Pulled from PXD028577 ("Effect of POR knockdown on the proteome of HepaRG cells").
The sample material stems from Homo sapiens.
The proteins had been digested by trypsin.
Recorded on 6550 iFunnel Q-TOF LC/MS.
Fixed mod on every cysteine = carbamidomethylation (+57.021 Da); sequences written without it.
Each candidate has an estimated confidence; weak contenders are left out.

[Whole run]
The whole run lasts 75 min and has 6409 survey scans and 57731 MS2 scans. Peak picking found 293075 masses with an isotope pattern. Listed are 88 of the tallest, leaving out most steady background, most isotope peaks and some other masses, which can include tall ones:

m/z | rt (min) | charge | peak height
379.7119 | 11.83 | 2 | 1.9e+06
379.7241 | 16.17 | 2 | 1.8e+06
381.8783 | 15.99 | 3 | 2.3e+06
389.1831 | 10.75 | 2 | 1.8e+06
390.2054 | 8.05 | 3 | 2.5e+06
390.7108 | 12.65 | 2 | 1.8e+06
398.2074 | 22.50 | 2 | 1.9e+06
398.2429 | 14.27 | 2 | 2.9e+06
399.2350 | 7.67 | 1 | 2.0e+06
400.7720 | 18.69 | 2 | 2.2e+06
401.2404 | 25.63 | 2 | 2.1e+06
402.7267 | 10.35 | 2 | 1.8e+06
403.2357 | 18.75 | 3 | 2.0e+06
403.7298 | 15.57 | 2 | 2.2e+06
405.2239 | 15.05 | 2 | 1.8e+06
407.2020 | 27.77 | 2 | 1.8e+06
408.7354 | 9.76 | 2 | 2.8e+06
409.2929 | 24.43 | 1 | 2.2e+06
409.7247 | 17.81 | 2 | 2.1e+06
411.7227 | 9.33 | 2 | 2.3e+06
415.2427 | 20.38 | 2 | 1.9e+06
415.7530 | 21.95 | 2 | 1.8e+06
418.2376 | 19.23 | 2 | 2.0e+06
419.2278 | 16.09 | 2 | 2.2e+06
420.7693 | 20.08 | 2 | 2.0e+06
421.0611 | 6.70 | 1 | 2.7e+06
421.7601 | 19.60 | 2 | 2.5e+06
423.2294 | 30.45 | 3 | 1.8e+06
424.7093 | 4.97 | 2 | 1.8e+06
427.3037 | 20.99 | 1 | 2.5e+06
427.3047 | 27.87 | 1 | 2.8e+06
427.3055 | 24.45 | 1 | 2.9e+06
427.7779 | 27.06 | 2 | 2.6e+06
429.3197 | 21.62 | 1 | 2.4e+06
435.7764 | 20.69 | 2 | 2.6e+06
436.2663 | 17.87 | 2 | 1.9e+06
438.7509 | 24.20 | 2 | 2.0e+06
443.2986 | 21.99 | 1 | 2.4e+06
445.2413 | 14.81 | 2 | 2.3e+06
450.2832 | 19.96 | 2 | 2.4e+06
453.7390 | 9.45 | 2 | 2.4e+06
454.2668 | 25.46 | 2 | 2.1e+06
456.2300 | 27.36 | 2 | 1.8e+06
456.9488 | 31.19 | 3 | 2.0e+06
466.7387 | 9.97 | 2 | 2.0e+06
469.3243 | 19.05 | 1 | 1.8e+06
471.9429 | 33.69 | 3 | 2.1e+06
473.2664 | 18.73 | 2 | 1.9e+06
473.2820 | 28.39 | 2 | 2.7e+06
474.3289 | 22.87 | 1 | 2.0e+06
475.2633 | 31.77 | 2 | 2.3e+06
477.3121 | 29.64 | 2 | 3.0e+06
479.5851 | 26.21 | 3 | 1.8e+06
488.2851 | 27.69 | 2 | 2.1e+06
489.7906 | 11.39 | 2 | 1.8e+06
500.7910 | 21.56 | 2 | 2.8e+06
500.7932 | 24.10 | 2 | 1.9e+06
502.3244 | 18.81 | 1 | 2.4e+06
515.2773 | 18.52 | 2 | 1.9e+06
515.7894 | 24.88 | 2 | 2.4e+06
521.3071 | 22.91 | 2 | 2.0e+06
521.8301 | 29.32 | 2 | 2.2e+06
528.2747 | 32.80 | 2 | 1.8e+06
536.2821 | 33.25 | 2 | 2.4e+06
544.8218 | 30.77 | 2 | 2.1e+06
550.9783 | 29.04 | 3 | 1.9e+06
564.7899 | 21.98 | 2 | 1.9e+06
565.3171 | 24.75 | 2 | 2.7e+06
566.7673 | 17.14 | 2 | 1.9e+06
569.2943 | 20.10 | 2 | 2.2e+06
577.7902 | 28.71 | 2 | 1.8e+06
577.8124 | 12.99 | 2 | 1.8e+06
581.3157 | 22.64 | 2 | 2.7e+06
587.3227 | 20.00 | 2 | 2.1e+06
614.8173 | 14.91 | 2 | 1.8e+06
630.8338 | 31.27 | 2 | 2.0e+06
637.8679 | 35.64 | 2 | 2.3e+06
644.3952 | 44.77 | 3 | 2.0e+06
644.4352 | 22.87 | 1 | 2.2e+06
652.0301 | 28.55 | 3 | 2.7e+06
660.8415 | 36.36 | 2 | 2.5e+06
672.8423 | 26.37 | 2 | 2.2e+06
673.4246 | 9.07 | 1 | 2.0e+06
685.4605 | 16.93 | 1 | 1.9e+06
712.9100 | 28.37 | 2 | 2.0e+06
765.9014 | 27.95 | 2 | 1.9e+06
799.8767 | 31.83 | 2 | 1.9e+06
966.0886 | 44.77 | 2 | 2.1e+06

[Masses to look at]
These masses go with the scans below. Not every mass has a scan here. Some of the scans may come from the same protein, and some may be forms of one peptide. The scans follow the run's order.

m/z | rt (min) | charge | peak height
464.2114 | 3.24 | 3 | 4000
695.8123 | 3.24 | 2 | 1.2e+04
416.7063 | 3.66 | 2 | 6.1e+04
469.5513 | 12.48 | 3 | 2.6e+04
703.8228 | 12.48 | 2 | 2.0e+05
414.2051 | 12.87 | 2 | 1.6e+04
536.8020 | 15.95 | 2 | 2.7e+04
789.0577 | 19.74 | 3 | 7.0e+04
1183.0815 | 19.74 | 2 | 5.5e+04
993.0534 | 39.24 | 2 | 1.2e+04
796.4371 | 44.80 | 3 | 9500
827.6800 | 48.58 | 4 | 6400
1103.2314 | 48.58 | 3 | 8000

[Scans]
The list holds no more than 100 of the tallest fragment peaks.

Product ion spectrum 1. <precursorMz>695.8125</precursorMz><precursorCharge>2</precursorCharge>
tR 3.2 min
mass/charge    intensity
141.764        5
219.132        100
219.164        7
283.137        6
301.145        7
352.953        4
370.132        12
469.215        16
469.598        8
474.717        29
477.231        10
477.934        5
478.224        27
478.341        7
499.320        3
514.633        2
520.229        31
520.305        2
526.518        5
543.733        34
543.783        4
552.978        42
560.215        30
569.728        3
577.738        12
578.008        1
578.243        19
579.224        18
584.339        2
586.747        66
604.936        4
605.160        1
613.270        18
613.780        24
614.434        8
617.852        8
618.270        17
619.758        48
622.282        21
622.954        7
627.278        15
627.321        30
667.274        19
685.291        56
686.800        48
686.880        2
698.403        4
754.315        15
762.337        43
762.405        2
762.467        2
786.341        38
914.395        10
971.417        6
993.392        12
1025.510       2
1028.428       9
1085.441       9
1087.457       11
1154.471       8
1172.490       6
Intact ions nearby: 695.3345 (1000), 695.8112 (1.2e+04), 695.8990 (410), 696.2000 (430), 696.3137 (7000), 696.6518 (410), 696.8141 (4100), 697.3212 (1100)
Rank 1: ASSHSSQTQGGGSVT (firm)
From: Prelamin-A/C (LMNA, P02545)
Annotation: 219.132 y2+; 477.231 y6+; 685.291 b7+; 786.341 b8+; 914.395 b9+; 971.417 b10+; 1028.428 b11+; 1085.441 b12+; 1172.490 b13+; 586.747 b13++; 667.274 b7-H2O+; 1154.471 b13-H2O+; 577.738 b13-H2O++; 578.243 b13-NH3++; 627.278 b14-H2O++; 686.800 parent-H2O++

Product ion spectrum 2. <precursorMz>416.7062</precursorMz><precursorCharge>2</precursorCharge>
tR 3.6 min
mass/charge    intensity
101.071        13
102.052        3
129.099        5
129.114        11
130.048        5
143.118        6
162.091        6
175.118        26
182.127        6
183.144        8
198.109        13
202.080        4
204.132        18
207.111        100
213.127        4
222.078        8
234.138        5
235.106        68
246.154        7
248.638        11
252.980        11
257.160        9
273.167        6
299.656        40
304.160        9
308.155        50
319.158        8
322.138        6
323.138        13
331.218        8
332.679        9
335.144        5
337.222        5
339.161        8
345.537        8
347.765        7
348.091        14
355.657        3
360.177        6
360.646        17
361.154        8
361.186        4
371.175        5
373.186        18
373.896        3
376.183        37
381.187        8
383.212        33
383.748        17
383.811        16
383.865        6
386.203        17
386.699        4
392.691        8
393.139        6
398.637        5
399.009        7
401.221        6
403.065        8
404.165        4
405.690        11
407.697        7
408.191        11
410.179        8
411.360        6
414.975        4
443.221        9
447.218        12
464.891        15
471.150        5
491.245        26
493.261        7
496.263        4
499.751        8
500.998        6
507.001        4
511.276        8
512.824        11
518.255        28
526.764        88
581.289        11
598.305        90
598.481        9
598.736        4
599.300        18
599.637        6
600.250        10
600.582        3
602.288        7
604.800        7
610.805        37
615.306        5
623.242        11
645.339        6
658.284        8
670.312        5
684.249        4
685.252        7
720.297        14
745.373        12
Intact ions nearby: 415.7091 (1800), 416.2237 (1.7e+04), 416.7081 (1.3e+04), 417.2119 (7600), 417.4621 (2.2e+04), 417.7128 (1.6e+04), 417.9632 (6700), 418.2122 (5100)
Rank 1: SFSQHAR (firm)
From: Prelamin-A/C (LMNA, P02545)
Annotation: 175.118 y1+; 246.154 y2+; 383.212 y3+; 511.276 y4+; 598.305 y5+; 299.656 y5++; 745.373 y6+; 373.186 y6++; 235.106 b2+; 322.138 b3+; 658.284 b6+; 493.261 y4-H2O+; 581.289 y5-NH3+; 207.111 a2+; 407.697 parent-H2O++; 408.191 parent-NH3++; 101.071 Imm-Q; 129.114 Imm-R

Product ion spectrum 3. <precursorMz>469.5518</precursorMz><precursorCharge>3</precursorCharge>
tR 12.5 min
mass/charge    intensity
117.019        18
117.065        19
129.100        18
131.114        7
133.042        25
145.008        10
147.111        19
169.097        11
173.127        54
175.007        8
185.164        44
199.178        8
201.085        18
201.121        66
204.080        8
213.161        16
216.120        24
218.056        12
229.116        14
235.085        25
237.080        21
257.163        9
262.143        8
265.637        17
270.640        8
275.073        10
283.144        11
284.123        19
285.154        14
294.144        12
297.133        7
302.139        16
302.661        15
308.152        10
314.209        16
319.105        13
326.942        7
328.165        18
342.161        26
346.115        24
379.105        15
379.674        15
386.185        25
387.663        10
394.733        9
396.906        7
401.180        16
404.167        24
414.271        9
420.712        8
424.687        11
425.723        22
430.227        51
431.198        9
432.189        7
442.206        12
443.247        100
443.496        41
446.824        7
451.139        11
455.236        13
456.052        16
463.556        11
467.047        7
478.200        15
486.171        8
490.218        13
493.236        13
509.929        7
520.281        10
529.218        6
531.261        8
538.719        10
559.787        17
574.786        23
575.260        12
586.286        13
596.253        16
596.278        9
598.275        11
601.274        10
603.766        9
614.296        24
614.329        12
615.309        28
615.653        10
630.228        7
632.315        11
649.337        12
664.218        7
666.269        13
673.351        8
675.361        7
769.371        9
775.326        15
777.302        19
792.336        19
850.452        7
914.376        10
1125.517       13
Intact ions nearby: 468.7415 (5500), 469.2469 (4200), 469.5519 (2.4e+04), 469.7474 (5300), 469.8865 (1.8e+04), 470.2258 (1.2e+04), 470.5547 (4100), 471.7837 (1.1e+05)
Rank 1: TVLCGTCGQPADK (firm)
From: Prelamin-A/C (LMNA, P02545)
Annotation: 147.111 y1+; 262.143 y2+; 430.227 y4+; 615.309 y6+; 775.326 y7+; 603.766 y11++; 201.121 b2+; 314.209 b3+; 531.261 b5+; 632.315 b6+; 792.336 b7+; 270.640 y5-H2O++; 598.275 y6-NH3+; 538.719 y10-NH3++; 614.296 b6-H2O+; 173.127 a2+; 463.556 parent-H2O+++; 284.123 internal PAD; 319.105 internal CGT; 346.115 internal CGQ; 432.189 internal LCGT; 133.042 Imm-C(cam)

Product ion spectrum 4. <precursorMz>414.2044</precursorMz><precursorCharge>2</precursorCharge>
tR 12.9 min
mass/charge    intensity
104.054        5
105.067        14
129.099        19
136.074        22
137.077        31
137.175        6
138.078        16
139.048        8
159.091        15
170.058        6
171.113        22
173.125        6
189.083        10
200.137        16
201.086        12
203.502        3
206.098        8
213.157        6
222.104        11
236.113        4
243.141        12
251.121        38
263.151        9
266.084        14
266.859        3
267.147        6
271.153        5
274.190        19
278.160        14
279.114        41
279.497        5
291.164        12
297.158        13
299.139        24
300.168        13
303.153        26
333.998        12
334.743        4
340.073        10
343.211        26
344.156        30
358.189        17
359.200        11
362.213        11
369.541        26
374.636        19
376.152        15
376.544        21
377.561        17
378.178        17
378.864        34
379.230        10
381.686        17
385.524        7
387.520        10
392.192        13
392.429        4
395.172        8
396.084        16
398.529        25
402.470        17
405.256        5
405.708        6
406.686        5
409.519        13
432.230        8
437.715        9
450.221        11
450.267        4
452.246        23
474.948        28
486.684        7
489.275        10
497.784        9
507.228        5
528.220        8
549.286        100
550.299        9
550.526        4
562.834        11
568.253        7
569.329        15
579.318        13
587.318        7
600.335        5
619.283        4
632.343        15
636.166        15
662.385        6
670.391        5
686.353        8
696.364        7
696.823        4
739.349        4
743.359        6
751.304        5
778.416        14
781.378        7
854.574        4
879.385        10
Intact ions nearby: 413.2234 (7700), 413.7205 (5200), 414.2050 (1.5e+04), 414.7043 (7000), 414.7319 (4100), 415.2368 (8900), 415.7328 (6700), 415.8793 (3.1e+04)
Rank 1: MFVSESK (fair)
From: Protein XRP2 (RP2, O75695), if the peptide is right
Annotation: 450.221 y4+; 549.286 y5+; 696.364 y6+; 279.114 b2+; 378.178 b3+; 251.121 a2+; 104.054 Imm-M

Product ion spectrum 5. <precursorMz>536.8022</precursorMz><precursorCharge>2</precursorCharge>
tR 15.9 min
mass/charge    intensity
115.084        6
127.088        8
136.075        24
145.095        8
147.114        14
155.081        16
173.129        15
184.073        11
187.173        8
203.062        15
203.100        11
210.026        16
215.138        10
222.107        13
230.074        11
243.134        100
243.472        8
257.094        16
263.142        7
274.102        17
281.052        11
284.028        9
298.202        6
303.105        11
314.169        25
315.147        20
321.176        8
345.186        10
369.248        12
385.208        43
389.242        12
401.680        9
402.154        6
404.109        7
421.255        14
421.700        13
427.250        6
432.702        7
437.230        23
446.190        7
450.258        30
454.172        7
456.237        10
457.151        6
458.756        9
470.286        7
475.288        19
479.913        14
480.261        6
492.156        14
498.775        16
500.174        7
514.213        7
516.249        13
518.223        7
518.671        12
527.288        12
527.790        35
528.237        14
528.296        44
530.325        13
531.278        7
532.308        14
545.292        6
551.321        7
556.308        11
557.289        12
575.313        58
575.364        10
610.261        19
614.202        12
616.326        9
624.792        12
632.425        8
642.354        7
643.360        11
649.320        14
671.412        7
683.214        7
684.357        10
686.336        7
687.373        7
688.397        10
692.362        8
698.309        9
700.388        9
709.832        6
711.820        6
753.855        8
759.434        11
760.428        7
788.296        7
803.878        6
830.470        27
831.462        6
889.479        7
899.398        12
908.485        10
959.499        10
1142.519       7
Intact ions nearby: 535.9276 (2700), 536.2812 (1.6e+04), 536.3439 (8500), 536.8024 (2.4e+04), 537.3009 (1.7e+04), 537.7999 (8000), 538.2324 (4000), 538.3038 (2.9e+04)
Rank 1: LEAALGEAK[Carbamyl]K (fair) / LEAALGEAKK[Carbamyl] (speculative)
The site of the modification is ambiguous.
From: Prelamin-A/C (LMNA, P02545)
Annotation, taking the likeliest candidate: 147.114 y1+; 575.313 y5+; 688.397 y6+; 759.434 y7+; 830.470 y8+; 480.261 y9++; 243.134 b2+; 314.169 b3+; 385.208 b4+; 684.357 b7+; 908.485 b9-H2O+; 215.138 a2+; 528.296 parent-NH3++

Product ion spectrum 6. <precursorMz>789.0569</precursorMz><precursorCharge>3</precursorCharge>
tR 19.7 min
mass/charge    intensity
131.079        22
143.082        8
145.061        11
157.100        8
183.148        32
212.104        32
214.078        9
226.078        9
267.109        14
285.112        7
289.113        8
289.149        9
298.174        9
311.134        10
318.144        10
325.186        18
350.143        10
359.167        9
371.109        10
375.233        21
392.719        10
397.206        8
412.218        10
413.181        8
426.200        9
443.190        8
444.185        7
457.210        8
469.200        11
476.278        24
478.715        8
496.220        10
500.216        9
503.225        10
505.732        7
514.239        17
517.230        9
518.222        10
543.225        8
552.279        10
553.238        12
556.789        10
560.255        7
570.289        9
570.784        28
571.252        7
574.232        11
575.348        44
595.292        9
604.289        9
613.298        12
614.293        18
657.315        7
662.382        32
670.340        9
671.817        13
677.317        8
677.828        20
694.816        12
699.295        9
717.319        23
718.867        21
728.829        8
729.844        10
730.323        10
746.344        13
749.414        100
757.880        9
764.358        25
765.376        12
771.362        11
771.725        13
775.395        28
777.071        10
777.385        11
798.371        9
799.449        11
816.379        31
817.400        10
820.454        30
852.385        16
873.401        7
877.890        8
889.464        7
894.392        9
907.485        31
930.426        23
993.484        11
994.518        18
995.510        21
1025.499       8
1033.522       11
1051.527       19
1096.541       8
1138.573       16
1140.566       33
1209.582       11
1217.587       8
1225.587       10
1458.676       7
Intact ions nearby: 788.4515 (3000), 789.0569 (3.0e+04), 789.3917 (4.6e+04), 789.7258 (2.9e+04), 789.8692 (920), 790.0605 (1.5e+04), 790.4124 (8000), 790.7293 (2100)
Rank 1: ASASGSGAQVGGPISSGSSASSVTVTR (firm)
From: Prelamin-A/C (LMNA, P02545)
Annotation: 375.233 y3+; 476.278 y4+; 575.348 y5+; 662.382 y6+; 749.414 y7+; 820.454 y8+; 907.485 y9+; 994.518 y10+; 1051.527 y11+; 1138.573 y12+; 1225.587 y13+; 613.298 y13++; 775.395 y17++; 765.376 y26+++; 518.222 b7+; 717.319 b9+; 816.379 b10+; 873.401 b11+; 930.426 b12+; 1140.566 b14+; 1458.676 b18+; 889.464 y9-H2O+; 1033.522 y11-H2O+; 604.289 y13-H2O++; 212.104 b3-H2O+; 443.190 b6-H2O+; 500.216 b7-H2O+; 571.252 b8-H2O+; 699.295 b9-H2O+; 798.371 b10-H2O+; 1209.582 b15-H2O+; 145.061 internal SG; 289.113 internal SGSG; 298.174 internal PIS; 325.186 internal GGPI

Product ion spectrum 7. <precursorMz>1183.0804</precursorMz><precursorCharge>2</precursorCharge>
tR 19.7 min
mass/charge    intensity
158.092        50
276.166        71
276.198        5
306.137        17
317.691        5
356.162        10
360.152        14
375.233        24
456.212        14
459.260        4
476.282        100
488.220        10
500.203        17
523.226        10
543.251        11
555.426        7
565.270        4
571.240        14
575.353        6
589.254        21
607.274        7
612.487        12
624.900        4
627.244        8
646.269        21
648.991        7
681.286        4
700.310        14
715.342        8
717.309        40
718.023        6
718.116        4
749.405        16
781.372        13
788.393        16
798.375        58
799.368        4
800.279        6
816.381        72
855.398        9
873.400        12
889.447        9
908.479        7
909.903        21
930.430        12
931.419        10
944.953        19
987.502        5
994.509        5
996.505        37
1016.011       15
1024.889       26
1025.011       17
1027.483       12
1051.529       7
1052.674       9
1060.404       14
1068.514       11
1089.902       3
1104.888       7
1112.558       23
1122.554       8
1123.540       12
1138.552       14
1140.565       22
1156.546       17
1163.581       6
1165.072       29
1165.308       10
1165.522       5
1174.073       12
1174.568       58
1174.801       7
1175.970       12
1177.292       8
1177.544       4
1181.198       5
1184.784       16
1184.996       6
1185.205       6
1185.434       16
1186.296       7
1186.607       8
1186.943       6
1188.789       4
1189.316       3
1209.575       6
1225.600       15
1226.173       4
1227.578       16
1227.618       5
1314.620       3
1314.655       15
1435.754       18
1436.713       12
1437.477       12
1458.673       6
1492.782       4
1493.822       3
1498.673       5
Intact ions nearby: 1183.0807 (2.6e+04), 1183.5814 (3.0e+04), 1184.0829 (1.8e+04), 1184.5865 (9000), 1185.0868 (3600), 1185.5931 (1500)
The same neutral mass as scan 6, in a different charge state and at about the same time. Recurring here: that scan's y3+, y4+, y5+, y7+, y10+, y11+, y12+ and y13+.
Rank 1: ASASGSGAQVGGPISSGSSASSVTVTR (firm)
From: Prelamin-A/C (LMNA, P02545)
Annotation: 276.166 y2+; 375.233 y3+; 476.282 y4+; 575.353 y5+; 749.405 y7+; 994.509 y10+; 1051.529 y11+; 1138.552 y12+; 1225.600 y13+; 1435.754 y15+; 1492.782 y16+; 996.505 y22++; 1025.011 y23++; 1068.514 y24++; 589.254 b8+; 717.309 b9+; 816.381 b10+; 873.400 b11+; 930.430 b12+; 1027.483 b13+; 1140.565 b14+; 1227.578 b15+; 1314.620 b16+; 1458.673 b18+; 158.092 y1-NH3+; 459.260 y4-NH3+; 987.502 y22-H2O++; 1016.011 y23-H2O++; 356.162 b5-H2O+; 500.203 b7-H2O+; 571.240 b8-H2O+; 798.375 b10-H2O+; 799.368 b10-NH3+; 855.398 b11-H2O+; 1122.554 b14-H2O+; 1123.540 b14-NH3+; 1209.575 b15-H2O+; 1112.558 a14+; 1174.073 parent-H2O++; 1174.568 parent-NH3++

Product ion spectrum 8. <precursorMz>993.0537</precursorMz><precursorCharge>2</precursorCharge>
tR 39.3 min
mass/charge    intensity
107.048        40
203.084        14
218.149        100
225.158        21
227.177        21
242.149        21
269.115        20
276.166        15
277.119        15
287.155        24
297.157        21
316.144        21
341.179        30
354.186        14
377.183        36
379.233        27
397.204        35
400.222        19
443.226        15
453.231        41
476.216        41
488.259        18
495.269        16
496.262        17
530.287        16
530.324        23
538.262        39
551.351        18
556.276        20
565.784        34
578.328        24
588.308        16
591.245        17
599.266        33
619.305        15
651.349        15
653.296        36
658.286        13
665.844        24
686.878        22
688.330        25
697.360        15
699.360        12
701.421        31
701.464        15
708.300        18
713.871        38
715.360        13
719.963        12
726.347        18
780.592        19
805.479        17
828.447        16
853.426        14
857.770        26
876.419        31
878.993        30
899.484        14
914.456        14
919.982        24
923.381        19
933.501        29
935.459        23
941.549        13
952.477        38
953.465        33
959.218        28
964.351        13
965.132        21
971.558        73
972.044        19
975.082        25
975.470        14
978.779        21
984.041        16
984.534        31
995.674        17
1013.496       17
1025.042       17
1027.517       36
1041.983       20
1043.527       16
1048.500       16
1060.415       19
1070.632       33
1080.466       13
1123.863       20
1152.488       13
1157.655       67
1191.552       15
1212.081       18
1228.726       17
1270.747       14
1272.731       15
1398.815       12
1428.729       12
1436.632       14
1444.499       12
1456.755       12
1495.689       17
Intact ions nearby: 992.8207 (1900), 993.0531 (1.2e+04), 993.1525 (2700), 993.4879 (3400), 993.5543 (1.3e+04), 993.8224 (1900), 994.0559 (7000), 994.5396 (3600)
Rank 1: IDSLSAQLSQLQK[Carbamyl]QLAAK (fair) / IDSLSAQLSQLQKQLAAK[Carbamyl] (speculative)
The site of the modification is ambiguous.
From: Prelamin-A/C (LMNA, P02545)
Annotation, taking the likeliest candidate: 218.149 y2+; 530.324 y5+; 701.421 y6+; 1070.632 y9+; 1157.655 y10+; 1270.747 y11+; 1398.815 y12+; 878.993 y16++; 715.360 b7+; 828.447 b8+; 1043.527 b10+; 697.360 b7-H2O+; 984.041 parent-H2O++; 984.534 parent-NH3++

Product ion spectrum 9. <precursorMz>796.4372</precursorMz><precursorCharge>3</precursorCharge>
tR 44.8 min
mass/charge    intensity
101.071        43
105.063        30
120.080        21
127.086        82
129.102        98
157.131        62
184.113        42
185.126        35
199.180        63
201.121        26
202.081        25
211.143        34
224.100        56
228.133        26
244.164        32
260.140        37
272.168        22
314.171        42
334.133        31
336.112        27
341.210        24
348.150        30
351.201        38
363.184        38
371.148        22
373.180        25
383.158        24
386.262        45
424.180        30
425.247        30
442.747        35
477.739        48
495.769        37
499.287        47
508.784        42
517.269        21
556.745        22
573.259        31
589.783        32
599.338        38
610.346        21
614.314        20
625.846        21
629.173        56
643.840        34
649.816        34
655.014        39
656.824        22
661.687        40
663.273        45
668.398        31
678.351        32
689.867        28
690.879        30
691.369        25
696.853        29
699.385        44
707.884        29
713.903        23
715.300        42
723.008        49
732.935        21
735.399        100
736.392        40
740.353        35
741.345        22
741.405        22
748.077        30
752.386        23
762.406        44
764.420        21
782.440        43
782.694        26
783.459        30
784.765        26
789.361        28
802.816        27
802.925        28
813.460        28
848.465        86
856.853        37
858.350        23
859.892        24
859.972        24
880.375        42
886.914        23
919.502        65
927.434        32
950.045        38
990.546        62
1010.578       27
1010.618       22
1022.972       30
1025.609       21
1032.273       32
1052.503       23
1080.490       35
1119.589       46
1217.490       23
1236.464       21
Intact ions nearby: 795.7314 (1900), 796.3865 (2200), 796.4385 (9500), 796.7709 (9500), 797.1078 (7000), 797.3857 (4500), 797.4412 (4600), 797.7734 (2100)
Rank 1: LKDLEALLNSK[Carbamyl]EAALSTALSEK (tentative)
From: Prelamin-A/C (LMNA, P02545), if the peptide is right
Annotation: 363.184 y3+; 735.399 y7+; 848.465 y8+; 919.502 y9+; 990.546 y10+; 495.769 y10++; 1119.589 y11+; 802.925 y15++; 599.338 b5+; 783.459 b7+; 1010.578 b9+; 699.385 b12++; 129.102 y1-H2O+; 625.846 b11-H2O++; 690.879 b12-NH3++

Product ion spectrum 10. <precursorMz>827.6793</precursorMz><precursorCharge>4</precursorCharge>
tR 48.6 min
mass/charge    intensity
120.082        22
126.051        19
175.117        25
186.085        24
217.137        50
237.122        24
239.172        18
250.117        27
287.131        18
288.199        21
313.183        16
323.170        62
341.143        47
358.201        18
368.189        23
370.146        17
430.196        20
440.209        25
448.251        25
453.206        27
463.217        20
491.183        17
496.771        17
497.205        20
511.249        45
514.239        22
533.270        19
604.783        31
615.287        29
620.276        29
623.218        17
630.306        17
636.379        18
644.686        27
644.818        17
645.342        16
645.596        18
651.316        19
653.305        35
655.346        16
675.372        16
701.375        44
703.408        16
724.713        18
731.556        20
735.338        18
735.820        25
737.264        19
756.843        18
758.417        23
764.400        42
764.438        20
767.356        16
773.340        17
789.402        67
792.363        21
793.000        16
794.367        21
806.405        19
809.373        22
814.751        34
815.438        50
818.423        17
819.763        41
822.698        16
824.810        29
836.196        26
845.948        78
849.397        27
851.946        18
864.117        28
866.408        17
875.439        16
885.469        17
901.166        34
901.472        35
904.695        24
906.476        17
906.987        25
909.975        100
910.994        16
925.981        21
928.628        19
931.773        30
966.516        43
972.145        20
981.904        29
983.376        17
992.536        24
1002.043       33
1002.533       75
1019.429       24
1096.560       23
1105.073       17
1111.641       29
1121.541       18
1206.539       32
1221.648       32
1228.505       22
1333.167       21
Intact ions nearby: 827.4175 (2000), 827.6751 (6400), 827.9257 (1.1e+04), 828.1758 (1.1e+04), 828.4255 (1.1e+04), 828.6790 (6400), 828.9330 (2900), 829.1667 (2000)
Rank 1: GAGTVFDAFPDQVAIQLNDTHPALAIPELMR (good)
From: Glycogen phosphorylase, liver form (PYGL, P06737)
Annotation: 175.117 y1+; 645.342 y5+; 323.170 y5++; 758.417 y6+; 789.402 y14++; 845.948 y15++; 909.975 y16++; 966.516 y17++; 644.686 y17+++; 1002.043 y18++; 701.375 y19+++; 1221.648 y22++; 814.751 y22+++; 186.085 b3+; 287.131 b4+; 533.270 b6+; 866.408 b9+; 1206.539 b12+; 901.472 y16-NH3++; 368.189 b5-H2O+; 313.183 internal AIQ; 341.143 internal PDQ; 440.209 internal PDQV; 463.217 internal TVFD; 511.249 internal PDQVA; 120.082 Imm-F

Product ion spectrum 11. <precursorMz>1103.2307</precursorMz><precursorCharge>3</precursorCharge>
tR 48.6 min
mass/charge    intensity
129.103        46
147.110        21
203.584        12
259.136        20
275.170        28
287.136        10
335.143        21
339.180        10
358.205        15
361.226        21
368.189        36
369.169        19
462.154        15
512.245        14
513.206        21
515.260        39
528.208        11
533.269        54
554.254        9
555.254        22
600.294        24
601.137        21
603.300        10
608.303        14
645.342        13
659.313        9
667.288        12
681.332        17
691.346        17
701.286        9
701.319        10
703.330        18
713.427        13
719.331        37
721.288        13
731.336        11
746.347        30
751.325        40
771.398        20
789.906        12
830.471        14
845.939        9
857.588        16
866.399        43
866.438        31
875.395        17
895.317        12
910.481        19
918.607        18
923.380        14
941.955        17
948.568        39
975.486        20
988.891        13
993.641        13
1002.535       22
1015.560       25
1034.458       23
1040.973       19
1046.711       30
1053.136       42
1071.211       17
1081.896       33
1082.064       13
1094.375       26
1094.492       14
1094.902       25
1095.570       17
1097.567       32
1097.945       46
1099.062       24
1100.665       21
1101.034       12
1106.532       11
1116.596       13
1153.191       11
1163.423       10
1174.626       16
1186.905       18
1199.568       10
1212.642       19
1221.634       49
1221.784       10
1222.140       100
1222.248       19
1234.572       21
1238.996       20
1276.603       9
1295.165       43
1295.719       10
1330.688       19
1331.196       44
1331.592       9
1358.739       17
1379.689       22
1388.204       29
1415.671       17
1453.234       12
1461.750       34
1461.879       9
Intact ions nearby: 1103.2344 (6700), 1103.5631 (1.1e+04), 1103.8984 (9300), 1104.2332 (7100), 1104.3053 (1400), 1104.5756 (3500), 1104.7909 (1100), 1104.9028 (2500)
Same neutral mass as scan 10, at another charge and at about the same time. The peaks in common include that scan's b4+, b6+, b9+, y5+, y15++ and y22++.
Rank 1: GAGTVFDAFPDQVAIQLNDTHPALAIPELMR (good)
From: Glycogen phosphorylase, liver form (PYGL, P06737)
Annotation: 645.342 y5+; 845.939 y15++; 1221.634 y22++; 1295.165 y23++; 1330.688 y24++; 1388.204 y25++; 1461.750 y26++; 287.136 b4+; 533.269 b6+; 719.331 b8+; 866.399 b9+; 1212.642 y22-H2O++; 1379.689 y25-NH3++; 1453.234 y26-NH3++; 368.189 b5-H2O+; 515.260 b6-H2O+; 701.319 b8-H2O+; 1222.140 y22++ isotope; 1331.196 y24++ isotope

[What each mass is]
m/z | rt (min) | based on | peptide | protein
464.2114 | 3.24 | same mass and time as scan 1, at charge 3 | ASSHSSQTQGGGSVT | LMNA
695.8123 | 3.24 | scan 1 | ASSHSSQTQGGGSVT | LMNA
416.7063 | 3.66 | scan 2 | SFSQHAR | LMNA
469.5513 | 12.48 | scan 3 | TVLCGTCGQPADK | LMNA
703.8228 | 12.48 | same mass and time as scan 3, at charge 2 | TVLCGTCGQPADK | LMNA
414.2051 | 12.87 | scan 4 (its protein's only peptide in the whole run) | MFVSESK (uncertain) | RP2, if the peptide is right (rests on one peptide)
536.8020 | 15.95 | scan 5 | LEAALGEAK[Carbamyl]K (site uncertain) | LMNA
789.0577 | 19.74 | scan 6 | ASASGSGAQVGGPISSGSSASSVTVTR | LMNA
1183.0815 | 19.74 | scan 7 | ASASGSGAQVGGPISSGSSASSVTVTR | LMNA
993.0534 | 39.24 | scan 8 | IDSLSAQLSQLQK[Carbamyl]QLAAK (site uncertain) | LMNA
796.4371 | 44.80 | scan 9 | LKDLEALLNSK[Carbamyl]EAALSTALSEK (only a guess) | LMNA, if the peptide is right
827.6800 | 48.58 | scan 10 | GAGTVFDAFPDQVAIQLNDTHPALAIPELMR | PYGL
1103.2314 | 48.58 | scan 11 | GAGTVFDAFPDQVAIQLNDTHPALAIPELMR | PYGL

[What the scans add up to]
- Scans 1, 2, 3, 5, 6, 7 and 8: 6 peptides of Prelamin-A/C (LMNA, P02545). These scans cover residues 172-181, 299-316, 402-416, 429-435 and 585-624 of its 664 residues. Scan 9 may belong here too.